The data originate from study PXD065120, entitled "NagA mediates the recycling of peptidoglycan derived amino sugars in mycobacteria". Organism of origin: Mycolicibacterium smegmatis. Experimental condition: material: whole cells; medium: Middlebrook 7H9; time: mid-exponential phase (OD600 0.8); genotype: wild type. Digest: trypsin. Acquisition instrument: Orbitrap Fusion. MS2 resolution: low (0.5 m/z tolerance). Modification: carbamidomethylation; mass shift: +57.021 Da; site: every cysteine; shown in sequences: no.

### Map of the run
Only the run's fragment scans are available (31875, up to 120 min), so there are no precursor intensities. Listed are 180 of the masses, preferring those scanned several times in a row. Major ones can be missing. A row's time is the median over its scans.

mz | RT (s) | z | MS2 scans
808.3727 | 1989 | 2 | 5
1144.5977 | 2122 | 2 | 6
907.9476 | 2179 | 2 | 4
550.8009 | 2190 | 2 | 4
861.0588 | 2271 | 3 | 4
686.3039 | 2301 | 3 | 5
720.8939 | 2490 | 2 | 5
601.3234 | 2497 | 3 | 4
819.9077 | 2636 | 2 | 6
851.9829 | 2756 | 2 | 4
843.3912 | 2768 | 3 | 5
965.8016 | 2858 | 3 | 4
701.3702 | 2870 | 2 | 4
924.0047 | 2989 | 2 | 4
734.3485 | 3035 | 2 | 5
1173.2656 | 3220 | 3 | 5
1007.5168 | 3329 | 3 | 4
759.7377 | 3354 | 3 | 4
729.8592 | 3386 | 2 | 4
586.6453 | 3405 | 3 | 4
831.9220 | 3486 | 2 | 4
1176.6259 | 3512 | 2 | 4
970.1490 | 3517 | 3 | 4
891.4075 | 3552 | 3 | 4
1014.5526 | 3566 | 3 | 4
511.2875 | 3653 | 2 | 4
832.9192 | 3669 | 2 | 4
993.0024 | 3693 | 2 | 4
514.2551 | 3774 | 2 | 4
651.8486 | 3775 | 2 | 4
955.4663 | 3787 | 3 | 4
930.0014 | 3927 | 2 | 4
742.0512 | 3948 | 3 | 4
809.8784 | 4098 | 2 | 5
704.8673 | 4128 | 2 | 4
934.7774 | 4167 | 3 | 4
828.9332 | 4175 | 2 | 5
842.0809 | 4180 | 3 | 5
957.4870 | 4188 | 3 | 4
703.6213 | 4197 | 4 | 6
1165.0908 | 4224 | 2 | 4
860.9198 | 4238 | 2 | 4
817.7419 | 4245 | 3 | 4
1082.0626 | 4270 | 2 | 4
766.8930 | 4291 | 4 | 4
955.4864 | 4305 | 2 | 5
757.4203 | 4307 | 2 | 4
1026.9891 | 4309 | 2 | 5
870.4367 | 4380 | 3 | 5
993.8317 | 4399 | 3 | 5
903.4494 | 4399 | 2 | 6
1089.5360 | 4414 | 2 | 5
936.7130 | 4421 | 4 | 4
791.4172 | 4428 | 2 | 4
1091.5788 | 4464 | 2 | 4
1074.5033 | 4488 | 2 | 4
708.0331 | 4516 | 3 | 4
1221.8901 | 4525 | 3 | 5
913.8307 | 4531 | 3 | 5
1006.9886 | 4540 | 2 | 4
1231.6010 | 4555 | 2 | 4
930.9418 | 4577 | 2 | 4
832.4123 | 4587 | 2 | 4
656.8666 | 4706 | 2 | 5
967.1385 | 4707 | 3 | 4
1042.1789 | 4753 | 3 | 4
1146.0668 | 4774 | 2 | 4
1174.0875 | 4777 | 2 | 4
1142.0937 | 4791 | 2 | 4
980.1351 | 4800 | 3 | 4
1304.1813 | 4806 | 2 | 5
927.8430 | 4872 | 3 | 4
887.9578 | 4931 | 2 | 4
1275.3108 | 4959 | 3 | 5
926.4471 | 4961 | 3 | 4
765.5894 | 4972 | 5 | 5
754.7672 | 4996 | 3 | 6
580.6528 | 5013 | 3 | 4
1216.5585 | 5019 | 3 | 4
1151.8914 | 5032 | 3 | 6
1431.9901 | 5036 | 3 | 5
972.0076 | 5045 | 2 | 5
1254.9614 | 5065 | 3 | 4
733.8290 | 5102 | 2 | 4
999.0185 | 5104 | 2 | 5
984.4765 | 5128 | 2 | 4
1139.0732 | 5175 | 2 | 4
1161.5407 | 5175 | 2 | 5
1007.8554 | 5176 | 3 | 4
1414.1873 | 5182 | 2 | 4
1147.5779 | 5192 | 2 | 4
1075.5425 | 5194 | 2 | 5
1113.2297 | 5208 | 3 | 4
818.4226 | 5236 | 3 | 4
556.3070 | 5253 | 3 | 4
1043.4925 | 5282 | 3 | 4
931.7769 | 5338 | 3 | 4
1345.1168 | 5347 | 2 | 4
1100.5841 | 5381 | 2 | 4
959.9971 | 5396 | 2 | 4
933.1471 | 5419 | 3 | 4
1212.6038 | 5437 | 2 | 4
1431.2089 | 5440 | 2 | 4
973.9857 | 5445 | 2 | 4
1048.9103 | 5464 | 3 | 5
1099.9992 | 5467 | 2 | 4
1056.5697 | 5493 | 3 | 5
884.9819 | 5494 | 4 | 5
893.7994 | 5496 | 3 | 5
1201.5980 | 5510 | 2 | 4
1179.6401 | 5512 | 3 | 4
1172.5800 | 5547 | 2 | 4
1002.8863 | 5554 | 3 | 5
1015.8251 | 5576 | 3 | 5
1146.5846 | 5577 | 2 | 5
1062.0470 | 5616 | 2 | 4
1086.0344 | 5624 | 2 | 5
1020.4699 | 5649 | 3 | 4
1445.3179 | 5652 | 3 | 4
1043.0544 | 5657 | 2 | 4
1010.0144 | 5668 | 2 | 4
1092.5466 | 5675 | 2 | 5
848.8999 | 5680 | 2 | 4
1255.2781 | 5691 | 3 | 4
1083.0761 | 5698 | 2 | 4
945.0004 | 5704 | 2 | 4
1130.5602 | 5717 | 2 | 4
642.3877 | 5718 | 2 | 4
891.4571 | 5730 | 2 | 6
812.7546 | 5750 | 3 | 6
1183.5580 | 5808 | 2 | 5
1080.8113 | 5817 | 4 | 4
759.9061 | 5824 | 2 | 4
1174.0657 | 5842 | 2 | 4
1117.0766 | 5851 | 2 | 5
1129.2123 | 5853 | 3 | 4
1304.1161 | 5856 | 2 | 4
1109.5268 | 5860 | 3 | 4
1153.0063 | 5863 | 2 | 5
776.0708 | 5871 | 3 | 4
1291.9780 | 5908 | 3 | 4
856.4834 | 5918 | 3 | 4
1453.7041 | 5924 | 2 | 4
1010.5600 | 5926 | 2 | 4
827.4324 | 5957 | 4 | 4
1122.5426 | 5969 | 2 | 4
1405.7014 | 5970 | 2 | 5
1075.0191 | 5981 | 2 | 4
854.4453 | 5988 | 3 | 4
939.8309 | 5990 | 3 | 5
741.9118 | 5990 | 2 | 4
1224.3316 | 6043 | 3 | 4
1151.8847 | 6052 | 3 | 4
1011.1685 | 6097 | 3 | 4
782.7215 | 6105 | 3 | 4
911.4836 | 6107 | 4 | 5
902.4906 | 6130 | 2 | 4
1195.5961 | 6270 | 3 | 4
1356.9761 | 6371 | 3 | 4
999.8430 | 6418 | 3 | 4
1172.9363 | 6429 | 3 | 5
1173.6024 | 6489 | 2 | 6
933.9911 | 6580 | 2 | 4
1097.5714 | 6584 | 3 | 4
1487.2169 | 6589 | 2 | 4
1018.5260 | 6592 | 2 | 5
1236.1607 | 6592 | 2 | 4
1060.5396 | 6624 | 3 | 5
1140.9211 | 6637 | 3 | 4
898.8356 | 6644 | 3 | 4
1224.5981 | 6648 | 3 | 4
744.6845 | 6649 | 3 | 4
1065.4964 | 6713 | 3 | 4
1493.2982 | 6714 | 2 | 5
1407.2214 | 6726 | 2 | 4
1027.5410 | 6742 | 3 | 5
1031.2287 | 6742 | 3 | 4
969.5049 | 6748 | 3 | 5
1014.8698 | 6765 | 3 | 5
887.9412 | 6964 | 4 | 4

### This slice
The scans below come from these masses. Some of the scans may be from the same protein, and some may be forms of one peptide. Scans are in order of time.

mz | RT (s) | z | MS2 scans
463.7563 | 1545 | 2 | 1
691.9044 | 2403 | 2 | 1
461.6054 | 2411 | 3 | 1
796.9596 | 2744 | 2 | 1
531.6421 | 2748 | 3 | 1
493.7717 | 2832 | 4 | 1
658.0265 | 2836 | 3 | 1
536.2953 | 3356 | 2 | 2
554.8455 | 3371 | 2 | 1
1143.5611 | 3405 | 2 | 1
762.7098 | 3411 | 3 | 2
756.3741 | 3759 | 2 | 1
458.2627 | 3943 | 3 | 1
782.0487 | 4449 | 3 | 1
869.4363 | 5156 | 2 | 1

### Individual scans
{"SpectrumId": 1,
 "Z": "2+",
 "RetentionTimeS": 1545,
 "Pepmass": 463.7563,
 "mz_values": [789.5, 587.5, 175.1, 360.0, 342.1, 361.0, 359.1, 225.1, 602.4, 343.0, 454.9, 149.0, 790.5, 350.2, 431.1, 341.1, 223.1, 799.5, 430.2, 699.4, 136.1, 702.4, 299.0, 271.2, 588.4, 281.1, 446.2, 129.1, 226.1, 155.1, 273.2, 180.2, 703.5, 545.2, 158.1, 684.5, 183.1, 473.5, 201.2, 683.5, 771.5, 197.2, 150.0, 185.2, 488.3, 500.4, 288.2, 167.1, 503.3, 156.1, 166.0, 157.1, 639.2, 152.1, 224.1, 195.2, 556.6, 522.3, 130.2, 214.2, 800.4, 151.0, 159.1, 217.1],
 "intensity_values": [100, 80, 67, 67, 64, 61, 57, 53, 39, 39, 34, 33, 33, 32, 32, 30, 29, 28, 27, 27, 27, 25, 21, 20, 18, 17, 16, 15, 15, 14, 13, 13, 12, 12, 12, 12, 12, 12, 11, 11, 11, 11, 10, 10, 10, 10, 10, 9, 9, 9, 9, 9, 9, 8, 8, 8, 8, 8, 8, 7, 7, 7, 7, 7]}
Leading candidate: HSDSLVLR
Conf.: 0.99
Competing matches: none
Source protein: amidase (MSMEI_2437, I7FBM2)
Matched peaks: y(7) (789.5); y(5) (587.5); y(1) (175.1); b(2) (225.1); precursor-H2O 2+ (454.9); y(7) 13C (790.5); y(6) (702.4); y(2)-NH3 (271.2); y(5) 13C (588.4); y(6) 13C (703.5); y(1)-NH3 (158.1); y(7)-H2O (771.5); a(2) (197.2); y(4) (500.4); y(2) (288.2); b(6) (639.2); b(5)-H2O (522.3); b(4) 2+ (214.2)

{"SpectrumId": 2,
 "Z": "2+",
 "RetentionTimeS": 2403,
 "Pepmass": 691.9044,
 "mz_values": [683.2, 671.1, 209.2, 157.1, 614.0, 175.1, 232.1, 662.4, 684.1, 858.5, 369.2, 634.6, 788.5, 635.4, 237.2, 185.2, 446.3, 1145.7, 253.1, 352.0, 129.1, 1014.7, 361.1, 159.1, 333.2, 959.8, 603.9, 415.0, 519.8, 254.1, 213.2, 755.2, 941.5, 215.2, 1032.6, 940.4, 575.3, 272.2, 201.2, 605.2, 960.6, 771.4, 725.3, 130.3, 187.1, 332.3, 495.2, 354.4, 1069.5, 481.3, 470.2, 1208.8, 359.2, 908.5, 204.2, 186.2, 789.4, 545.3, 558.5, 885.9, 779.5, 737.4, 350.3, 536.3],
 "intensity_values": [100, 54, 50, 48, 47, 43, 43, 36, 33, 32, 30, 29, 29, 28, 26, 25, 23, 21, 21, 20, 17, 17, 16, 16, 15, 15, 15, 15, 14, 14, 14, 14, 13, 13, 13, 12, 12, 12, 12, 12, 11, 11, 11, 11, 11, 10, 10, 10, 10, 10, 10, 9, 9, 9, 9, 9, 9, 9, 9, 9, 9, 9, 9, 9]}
Leading candidate: RPDRPGVGFLLR
Conf.: 0.99
Competing matches: none
Source protein: Carboxyltransferase subunit of acetyl-CoA carboxylase (accD3, I7G8E8)
Matched peaks: precursor-H2O 2+ (683.2); y(1)-H2O (157.1); y(11) 2+ (614.0); y(1) (175.1); b(6)-NH3 (662.4); y(8) (858.5); b(3) (369.2); b(2)-NH3 (237.2); a(1) (129.1); y(9) (1014.7); b(11) (1208.8)

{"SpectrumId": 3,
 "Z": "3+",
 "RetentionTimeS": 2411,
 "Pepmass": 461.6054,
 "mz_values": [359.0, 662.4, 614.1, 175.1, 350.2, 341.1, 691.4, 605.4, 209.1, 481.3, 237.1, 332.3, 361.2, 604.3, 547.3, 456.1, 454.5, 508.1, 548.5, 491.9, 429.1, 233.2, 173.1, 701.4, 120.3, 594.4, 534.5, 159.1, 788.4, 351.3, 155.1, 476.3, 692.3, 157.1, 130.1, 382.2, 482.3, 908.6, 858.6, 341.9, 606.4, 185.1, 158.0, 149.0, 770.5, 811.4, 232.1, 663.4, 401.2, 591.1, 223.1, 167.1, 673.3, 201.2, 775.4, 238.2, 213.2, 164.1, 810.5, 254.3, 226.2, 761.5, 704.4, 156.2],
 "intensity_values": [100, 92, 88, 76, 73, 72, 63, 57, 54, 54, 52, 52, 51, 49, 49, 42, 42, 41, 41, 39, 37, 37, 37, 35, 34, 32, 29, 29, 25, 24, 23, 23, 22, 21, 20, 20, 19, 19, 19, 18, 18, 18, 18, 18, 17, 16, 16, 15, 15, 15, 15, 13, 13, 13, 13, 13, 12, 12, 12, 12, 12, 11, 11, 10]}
Same neutral mass as scan 2, in a different charge state and at about the same time. The peaks in common include scan 2's y(1), y(8) and y(11) 2+.
Leading candidate: RPDRPGVGFLLR
Conf.: 0.99
Competing matches: none
Source protein: Carboxyltransferase subunit of acetyl-CoA carboxylase (accD3, I7G8E8)
Matched peaks: y(11) 2+ (614.1); y(1) (175.1); y(5) (605.4); y(9) 2+ (508.1); b(9) 2+ (491.9); imm. F (120.3); y(1)-H2O (157.1); y(8) (858.6); y(5) 13C (606.4); b(3) 2+ (185.1); y(3) (401.2); y(3) 2+ (201.2); a(2) (226.2); y(7) (761.5); y(6) (704.4)

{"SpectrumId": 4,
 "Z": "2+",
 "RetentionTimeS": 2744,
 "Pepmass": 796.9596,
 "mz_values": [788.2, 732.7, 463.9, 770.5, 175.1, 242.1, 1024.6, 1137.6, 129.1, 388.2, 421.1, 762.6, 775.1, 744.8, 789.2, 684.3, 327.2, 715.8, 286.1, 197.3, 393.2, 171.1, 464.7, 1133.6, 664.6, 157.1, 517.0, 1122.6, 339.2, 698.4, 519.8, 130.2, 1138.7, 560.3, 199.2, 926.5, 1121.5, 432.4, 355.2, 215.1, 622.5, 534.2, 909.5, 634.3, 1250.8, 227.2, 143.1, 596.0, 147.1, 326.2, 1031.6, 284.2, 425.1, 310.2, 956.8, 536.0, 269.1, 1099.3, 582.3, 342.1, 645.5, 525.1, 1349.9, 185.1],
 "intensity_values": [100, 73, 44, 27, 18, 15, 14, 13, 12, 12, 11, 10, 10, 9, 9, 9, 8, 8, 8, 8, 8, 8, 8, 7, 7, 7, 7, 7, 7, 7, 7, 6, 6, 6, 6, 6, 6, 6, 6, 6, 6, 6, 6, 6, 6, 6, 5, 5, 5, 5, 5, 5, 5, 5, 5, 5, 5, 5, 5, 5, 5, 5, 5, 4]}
Leading candidate: EPVIIDRPIQTVGR
Conf.: 0.99
Competing matches: none
Source protein: Small ribosomal subunit protein uS9 (rpsI, A0QSP9)
Matched peaks: precursor-H2O 2+ (788.2); y(13) 2+ (732.7); y(8) 2+ (463.9); y(7) (770.5); y(1) (175.1); y(9)-NH3 (1024.6); y(10)-NH3 (1137.6); b(4)-H2O (421.1); y(12) 2+ (684.3); y(1)-H2O (157.1); y(10)-NH3 13C (1138.7); y(5) (560.3); a(2) (199.2); y(8) (926.5); y(4) (432.4); y(2)-NH3 (215.1); b(5)-H2O (534.2); y(8)-NH3 (909.5); y(11)-NH3 (1250.8); b(2) (227.2); b(3) (326.2); y(12)-NH3 (1349.9)

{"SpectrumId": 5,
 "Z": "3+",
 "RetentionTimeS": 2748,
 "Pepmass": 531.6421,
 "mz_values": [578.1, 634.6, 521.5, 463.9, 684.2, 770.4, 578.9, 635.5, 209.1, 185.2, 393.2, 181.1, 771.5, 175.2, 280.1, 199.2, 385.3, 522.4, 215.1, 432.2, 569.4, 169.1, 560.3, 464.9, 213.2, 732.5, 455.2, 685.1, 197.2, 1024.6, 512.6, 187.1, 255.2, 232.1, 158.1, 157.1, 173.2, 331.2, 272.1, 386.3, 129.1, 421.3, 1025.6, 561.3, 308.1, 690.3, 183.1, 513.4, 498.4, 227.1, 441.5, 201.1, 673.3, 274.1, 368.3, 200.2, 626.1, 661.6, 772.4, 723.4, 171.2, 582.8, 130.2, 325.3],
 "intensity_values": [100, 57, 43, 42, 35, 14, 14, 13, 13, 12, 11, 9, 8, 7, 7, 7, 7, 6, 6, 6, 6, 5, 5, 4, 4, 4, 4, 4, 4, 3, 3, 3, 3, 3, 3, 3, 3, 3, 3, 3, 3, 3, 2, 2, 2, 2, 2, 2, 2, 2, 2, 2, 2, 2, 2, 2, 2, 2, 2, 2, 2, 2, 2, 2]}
The same neutral mass as scan 4, at another charge and at about the same time. Shared peaks include that scan's b(2), y(1), y(4), y(5), y(7), y(8) 2+, y(12) 2+ and y(13) 2+.
Leading candidate: EPVIIDRPIQTVGR
Conf.: 0.99
Competing matches: none
Source protein: Small ribosomal subunit protein uS9 (rpsI, A0QSP9)
Matched peaks: y(10) 2+ (578.1); y(11) 2+ (634.6); y(9) 2+ (521.5); y(8) 2+ (463.9); y(12) 2+ (684.2); y(7) (770.4); b(2)-H2O (209.1); y(7) 13C (771.5); y(1) (175.2); a(2) (199.2); y(2)-NH3 (215.1); y(4) (432.2); y(5) (560.3); y(13) 2+ (732.5); y(2) (232.1); y(1)-NH3 (158.1); y(3) (331.2); b(4)-H2O (421.3); y(5) 13C (561.3); b(3)-H2O (308.1); b(2) (227.1); y(6) (673.3)

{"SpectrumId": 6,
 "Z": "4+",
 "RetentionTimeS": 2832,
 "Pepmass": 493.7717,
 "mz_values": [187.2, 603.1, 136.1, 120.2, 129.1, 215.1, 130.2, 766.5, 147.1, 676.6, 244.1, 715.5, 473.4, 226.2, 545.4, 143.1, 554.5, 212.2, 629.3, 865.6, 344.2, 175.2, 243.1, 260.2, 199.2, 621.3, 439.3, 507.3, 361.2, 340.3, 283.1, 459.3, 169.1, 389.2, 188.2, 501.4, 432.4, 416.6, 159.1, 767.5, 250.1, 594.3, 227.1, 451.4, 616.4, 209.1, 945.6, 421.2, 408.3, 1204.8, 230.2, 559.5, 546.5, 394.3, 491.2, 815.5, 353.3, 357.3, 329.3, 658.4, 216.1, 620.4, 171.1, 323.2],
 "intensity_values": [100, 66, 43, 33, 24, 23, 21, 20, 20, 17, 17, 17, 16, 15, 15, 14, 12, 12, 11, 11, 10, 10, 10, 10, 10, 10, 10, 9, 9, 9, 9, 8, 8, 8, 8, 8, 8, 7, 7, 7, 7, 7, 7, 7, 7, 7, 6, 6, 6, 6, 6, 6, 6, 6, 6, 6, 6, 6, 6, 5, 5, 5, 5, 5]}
Leading candidate: TLENYFPNKVHQQLIK
Conf.: 0.99
Competing matches: none
Source protein: Small ribosomal subunit protein uS9 (rpsI, A0QSP9)
Matched peaks: a(2) (187.2); y(10) 2+ (603.1); imm. Y (136.1); imm. F (120.2); y(1)-H2O (129.1); b(2) (215.1); y(6) (766.5); y(1) (147.1); y(11) 2+ (676.6); b(9)-H2O 2+ or y(9)-H2O 2+ (545.4); y(9) 2+ or b(9) 2+ (554.5); y(5) (629.3); y(7) (865.6); b(3) (344.2); y(2)-NH3 (243.1); y(2) (260.2); b(5) (621.3); y(4) (501.4); y(6) 13C (767.5); y(10) (1204.8)

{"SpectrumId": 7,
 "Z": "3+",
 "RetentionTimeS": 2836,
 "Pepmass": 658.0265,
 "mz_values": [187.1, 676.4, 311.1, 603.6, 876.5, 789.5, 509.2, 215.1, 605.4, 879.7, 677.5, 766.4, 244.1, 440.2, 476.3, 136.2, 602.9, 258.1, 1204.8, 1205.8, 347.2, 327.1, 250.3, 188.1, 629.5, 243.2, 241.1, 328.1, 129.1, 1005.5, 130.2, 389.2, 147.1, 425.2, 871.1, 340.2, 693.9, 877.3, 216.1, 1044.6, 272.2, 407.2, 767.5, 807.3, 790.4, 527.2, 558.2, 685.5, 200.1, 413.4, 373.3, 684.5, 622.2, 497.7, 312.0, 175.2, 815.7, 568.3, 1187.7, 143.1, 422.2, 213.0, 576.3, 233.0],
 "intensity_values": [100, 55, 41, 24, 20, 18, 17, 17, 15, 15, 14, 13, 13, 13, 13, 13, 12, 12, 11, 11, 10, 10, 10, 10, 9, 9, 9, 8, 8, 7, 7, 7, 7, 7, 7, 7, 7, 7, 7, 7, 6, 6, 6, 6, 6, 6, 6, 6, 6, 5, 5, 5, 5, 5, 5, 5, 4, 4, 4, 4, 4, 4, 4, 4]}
Same neutral mass as scan 6, at another charge and at about the same time. Recurring here: scan 6's b(2), y(1), y(5), y(6), y(10), y(10) 2+ and y(11) 2+.
Leading candidate: TLENYFPNKVHQQLIK
Conf.: 0.99
Competing matches: none
Source protein: Small ribosomal subunit protein uS9 (rpsI, A0QSP9)
Matched peaks: a(2) (187.1); y(11) 2+ (676.4); b(5) 2+ (311.1); b(2) (215.1); y(14) 2+ (879.7); y(6) (766.4); b(4)-H2O (440.2); imm. Y (136.2); y(10) 2+ (602.9); y(10) (1204.8); y(10) 13C (1205.8); y(5) (629.5); y(2)-NH3 (243.2); y(1)-H2O (129.1); y(1) (147.1); y(6) 13C (767.5); y(3) (373.3); y(10)-NH3 (1187.7)

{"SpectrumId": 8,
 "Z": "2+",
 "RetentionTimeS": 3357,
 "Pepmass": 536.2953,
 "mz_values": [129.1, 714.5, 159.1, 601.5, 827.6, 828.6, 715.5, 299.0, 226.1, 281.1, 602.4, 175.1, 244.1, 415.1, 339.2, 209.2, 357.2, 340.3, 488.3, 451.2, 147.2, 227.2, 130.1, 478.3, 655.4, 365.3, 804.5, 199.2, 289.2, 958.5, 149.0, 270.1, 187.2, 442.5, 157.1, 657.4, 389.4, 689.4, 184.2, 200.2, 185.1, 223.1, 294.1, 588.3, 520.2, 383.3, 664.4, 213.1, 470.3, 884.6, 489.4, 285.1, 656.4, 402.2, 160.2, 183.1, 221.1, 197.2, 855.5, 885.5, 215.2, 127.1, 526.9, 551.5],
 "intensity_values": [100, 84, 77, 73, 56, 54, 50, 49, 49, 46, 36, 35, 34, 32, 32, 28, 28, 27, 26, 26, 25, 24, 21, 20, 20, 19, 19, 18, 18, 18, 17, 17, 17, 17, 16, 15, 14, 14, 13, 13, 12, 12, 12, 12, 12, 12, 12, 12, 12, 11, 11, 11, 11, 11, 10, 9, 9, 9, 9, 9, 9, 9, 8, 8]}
Leading candidate: IGPDTWIAAK
Conf.: 0.99
Competing matches: none
Source protein: Hexapeptide transferase family protein (MSMEI_1024, I7FB24)
Matched peaks: y(1)-H2O (129.1); imm. W (159.1); y(8) 2+ (451.2); y(1) (147.2); b(4)-H2O (365.3); y(7) (804.5); y(3) (289.2); y(9) (958.5); y(6) (689.4); y(5) (588.3); b(4) (383.3); y(4) (402.2)

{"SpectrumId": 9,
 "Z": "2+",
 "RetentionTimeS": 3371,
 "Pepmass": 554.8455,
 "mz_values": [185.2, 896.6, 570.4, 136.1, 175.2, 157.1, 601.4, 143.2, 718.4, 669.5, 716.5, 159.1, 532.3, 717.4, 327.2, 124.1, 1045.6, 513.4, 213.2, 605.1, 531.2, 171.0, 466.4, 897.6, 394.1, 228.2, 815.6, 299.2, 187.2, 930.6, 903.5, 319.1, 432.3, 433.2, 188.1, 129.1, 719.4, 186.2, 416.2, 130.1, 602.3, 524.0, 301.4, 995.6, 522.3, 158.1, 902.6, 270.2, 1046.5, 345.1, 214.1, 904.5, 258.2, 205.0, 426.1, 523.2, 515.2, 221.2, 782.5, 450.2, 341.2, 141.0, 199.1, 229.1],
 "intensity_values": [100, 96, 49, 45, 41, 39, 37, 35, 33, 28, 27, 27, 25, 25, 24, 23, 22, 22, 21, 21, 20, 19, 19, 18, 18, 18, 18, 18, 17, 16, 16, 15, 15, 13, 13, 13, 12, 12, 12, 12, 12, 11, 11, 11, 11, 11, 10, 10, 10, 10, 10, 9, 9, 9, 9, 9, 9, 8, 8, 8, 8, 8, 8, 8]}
Leading candidate: IVGGLVGPGALR
Conf.: 0.99
Competing matches: none
Source protein: Carboxyltransferase subunit of acetyl-CoA carboxylase (accD3, I7G8E8)
Matched peaks: a(2) (185.2); y(10) (896.6); y(6) (570.4); y(1) (175.2); y(1)-H2O (157.1); y(7) (669.5); b(4) (327.2); y(5) (513.4); b(2) (213.2); y(10) 13C (897.6); a(4) (299.2); y(4) (416.2); y(11) (995.6); b(3) (270.2); y(8) (782.5); y(3)-H2O (341.2)

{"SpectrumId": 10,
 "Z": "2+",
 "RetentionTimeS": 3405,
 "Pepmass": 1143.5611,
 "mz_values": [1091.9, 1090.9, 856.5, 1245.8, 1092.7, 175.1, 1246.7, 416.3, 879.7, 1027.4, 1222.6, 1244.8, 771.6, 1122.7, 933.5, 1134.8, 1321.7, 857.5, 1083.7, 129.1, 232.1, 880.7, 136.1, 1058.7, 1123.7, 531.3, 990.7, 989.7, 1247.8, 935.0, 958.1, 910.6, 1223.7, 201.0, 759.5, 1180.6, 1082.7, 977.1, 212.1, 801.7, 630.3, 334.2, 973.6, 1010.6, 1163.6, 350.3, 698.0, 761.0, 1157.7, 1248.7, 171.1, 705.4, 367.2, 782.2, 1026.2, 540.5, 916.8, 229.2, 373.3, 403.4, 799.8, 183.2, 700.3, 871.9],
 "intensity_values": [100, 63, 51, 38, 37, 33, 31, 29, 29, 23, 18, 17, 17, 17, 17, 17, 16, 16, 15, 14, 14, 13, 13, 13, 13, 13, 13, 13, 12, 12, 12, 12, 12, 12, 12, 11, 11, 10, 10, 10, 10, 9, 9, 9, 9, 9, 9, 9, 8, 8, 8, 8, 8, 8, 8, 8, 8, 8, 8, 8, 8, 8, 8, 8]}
Leading candidate: VAYSPNLGYVHNDPEVDAAVR
Conf.: 0.99
Competing matches: none
Source protein: amidase (MSMEI_2437, I7FBM2)
Matched peaks: y(8) (856.5); y(1) (175.1); y(4) (416.3); y(11) (1222.6); y(14) 2+ (771.6); y(17) 2+ (933.5); precursor-H2O 2+ (1134.8); y(12) (1321.7); y(8) 13C (857.5); imm. Y (136.1); y(19) 2+ (1058.7); y(5) (531.3); y(11) 13C (1223.7); y(7) (759.5); y(18) 2+ (977.1); y(6) (630.3); b(3) (334.2); b(2) (171.1)

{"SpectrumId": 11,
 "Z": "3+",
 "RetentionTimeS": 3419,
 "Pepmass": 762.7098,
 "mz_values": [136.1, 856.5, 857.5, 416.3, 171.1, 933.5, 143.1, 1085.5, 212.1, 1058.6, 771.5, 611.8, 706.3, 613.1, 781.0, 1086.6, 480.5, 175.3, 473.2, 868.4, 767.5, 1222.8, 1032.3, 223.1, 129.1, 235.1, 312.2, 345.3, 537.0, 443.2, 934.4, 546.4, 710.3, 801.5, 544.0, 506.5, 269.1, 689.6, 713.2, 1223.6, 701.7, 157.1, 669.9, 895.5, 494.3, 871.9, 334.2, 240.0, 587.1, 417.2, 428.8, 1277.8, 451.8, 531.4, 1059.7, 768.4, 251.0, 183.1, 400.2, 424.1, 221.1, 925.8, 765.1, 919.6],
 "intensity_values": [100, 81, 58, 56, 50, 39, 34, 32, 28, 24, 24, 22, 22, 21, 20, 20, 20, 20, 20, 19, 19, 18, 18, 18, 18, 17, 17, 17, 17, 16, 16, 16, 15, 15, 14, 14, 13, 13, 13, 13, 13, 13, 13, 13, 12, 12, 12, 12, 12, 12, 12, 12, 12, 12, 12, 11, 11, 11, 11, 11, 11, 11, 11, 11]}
Same neutral mass as scan 10, at another charge and at about the same time. Recurring here: scan 10's y(1), y(4), y(5), y(8), y(11), y(14) 2+, y(17) 2+ and y(19) 2+.
Leading candidate: VAYSPNLGYVHNDPEVDAAVR
Conf.: 0.99
Competing matches: none
Source protein: amidase (MSMEI_2437, I7FBM2)
Matched peaks: imm. Y (136.1); y(8) (856.5); y(4) (416.3); b(2) (171.1); y(17) 2+ (933.5); a(2) (143.1); y(10) (1085.5); y(19) 2+ (1058.6); y(14) 2+ (771.5); y(11) 2+ (611.8); y(19) 3+ (706.3); y(10) 13C (1086.6); y(1) (175.3); y(11) (1222.8); y(3) (345.3); y(11) 13C (1223.6); y(1)-H2O (157.1); b(3) (334.2); y(4) 13C (417.2); y(8) 2+ (428.8); y(5) (531.4)

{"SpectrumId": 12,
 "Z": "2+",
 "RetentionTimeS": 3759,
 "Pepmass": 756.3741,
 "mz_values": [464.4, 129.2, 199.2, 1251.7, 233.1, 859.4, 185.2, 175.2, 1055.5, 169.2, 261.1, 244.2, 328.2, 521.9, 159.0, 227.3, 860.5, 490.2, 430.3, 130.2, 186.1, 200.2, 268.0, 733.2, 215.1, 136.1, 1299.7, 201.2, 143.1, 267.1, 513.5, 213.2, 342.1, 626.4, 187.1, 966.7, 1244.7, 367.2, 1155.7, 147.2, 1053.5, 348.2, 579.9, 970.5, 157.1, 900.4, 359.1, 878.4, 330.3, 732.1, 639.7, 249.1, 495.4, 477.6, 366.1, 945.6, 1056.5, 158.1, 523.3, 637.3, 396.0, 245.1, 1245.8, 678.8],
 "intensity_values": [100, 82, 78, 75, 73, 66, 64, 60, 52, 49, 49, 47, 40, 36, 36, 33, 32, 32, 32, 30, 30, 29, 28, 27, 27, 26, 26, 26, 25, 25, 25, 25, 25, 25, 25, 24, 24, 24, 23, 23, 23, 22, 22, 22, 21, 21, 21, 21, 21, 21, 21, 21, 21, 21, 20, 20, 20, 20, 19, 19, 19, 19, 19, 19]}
Leading candidate: M(ox)IPTSTDLVEAYR
Conf.: 0.90
Competing matches: none
Source protein: amidase (MSMEI_2437, I7FBM2)
Matched peaks: y(11) (1251.7); a(2) (233.1); y(1) (175.2); b(2) (261.1); imm. Y (136.1); y(11) 2+ (626.4); y(8) (966.7); y(9) (1053.5); y(1)-H2O (157.1); a(3) (330.3); y(5) (637.3)

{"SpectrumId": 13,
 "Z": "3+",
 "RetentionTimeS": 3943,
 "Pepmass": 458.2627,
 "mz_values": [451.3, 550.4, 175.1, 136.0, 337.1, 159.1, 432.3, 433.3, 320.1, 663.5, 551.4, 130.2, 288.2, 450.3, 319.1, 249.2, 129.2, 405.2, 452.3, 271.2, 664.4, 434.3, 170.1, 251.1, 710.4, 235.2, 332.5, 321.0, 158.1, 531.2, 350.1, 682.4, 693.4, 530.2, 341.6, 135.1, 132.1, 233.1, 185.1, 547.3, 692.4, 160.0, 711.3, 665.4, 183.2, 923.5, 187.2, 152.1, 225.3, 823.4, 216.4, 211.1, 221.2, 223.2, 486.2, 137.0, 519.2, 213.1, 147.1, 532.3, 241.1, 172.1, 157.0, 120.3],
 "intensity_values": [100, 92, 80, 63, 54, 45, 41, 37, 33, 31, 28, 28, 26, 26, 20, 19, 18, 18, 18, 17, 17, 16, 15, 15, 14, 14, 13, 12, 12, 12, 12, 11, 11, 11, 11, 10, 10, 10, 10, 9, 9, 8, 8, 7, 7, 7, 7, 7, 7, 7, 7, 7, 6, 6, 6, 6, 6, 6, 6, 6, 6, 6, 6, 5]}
Leading candidate: QAHLPYLVYLR
Conf.: 0.99
Competing matches: none
Source protein: Carboxyltransferase subunit of acetyl-CoA carboxylase (accD3, I7G8E8)
Matched peaks: y(3) (451.3); y(4) (550.4); y(1) (175.1); imm. Y (136.0); b(3) (337.1); b(4)-H2O (432.3); b(3)-NH3 (320.1); y(5) (663.5); y(4) 13C (551.4); y(2) (288.2); b(4) (450.3); b(3)-H2O (319.1); y(3) 13C (452.3); y(2)-NH3 (271.2); y(5) 13C (664.4); b(6) (710.4); y(5) 2+ (332.5); b(6)-NH3 (693.4); b(5) (547.3); b(6)-H2O (692.4); b(6) 13C (711.3); b(2)-NH3 (183.2); y(7) (923.5); b(7) (823.4); a(2) (172.1)

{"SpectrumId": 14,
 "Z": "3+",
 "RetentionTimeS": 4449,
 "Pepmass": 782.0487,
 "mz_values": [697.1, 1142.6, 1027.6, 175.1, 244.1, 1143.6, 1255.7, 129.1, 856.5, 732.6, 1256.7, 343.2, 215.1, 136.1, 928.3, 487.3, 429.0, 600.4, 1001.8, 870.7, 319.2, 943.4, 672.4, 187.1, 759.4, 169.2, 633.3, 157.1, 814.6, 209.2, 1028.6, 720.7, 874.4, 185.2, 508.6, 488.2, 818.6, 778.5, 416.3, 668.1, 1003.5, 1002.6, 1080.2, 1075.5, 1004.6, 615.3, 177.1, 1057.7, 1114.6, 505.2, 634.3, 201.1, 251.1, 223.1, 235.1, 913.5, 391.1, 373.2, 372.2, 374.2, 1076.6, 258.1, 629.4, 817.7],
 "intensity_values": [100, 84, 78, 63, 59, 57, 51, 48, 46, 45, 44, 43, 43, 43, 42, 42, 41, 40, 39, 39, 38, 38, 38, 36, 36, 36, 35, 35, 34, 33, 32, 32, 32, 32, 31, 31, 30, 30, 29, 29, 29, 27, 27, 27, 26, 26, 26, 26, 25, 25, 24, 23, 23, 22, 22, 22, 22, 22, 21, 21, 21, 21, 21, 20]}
Leading candidate: VDQFDIYAHLDGGGPSGQAGALR
Conf.: 0.99
Competing matches: none
Source protein: Small ribosomal subunit protein uS9 (rpsI, A0QSP9)
Matched peaks: y(15) 2+ (697.1); y(13) (1142.6); y(12) (1027.6); y(1) (175.1); y(5) 2+ (244.1); y(13) 13C (1143.6); y(14) (1255.7); y(9) (856.5); y(16) 2+ (732.6); y(14) 13C (1256.7); b(3) (343.2); b(2) (215.1); imm. Y (136.1); y(19) 2+ (928.3); y(5) (487.3); y(9) 2+ (429.0); y(20) 2+ (1001.8); y(18) 2+ (870.7); y(7) (672.4); a(2) (187.1); y(8) (759.4); y(1)-H2O (157.1); y(12) 13C (1028.6); y(4) (416.3); y(20) 3+ (668.1); y(6) (615.3); y(12)-H2O 2+ (505.2); y(10) (913.5)

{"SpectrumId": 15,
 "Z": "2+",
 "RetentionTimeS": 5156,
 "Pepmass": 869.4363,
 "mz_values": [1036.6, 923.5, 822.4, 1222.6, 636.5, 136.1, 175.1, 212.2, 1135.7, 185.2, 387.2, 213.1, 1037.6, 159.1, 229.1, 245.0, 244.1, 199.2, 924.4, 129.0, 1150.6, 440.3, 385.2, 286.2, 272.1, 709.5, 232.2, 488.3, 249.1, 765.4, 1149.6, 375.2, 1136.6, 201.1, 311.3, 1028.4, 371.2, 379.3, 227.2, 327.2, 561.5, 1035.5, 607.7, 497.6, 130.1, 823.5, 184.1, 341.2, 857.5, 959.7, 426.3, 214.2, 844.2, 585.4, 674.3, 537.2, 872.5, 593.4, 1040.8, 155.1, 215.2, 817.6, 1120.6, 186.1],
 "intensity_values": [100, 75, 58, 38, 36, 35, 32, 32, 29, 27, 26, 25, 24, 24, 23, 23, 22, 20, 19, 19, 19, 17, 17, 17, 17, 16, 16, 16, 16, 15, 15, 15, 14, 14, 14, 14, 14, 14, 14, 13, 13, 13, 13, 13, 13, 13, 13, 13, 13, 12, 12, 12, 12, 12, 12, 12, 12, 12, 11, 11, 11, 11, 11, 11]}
Leading candidate: TGLDESVLTGEGTVFGR
Conf.: 0.99
Competing matches: none
Source protein: Carboxyltransferase subunit of acetyl-CoA carboxylase (accD3, I7G8E8)
Matched peaks: y(10) (1036.6); y(9) (923.5); y(8) (822.4); y(12) (1222.6); y(6) (636.5); y(1) (175.1); y(11) (1135.7); b(4) (387.2); y(10) 13C (1037.6); b(2) (159.1); a(3) (244.1); y(9) 13C (924.4); b(3) (272.1); y(2) (232.2); a(5) (488.3); y(7) (765.4); y(11) 13C (1136.6); y(3) (379.3); y(8) 13C (823.5); b(6)-H2O (585.4); a(7) (674.3)

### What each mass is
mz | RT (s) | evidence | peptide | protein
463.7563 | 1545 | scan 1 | HSDSLVLR | amidase (I7FBM2)
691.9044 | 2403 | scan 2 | RPDRPGVGFLLR | accD3
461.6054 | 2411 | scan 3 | RPDRPGVGFLLR | accD3
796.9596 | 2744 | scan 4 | EPVIIDRPIQTVGR | rpsI
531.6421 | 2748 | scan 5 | EPVIIDRPIQTVGR | rpsI
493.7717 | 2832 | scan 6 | TLENYFPNKVHQQLIK | rpsI
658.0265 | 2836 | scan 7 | TLENYFPNKVHQQLIK | rpsI
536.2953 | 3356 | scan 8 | IGPDTWIAAK | Hexapeptide transferase family protein (I7FB24)
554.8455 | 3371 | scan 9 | IVGGLVGPGALR | accD3
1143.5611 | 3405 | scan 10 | VAYSPNLGYVHNDPEVDAAVR | amidase (I7FBM2)
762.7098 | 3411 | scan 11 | VAYSPNLGYVHNDPEVDAAVR | amidase (I7FBM2)
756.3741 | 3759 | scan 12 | M(ox)IPTSTDLVEAYR | amidase (I7FBM2)
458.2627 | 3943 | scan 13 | QAHLPYLVYLR | accD3
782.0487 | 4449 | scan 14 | VDQFDIYAHLDGGGPSGQAGALR | rpsI
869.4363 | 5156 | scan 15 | TGLDESVLTGEGTVFGR | accD3

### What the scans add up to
- Scans 1, 10, 11 and 12: 3 peptides of amidase (MSMEI_2437, I7FBM2). These scans cover residues 1-13, 258-278 and 436-443 of its 467 residues.
- Scans 2, 3, 9, 13 and 15: 4 peptides of Carboxyltransferase subunit of acetyl-CoA carboxylase (accD3, I7G8E8). These scans cover residues 46-62, 133-143, 251-262 and 302-313 of its 489 residues.
- Scans 4, 5, 6, 7 and 14: 3 peptides of Small ribosomal subunit protein uS9 (rpsI, A0QSP9). These scans cover residues 18-31, 54-69 and 78-100 of its 150 residues.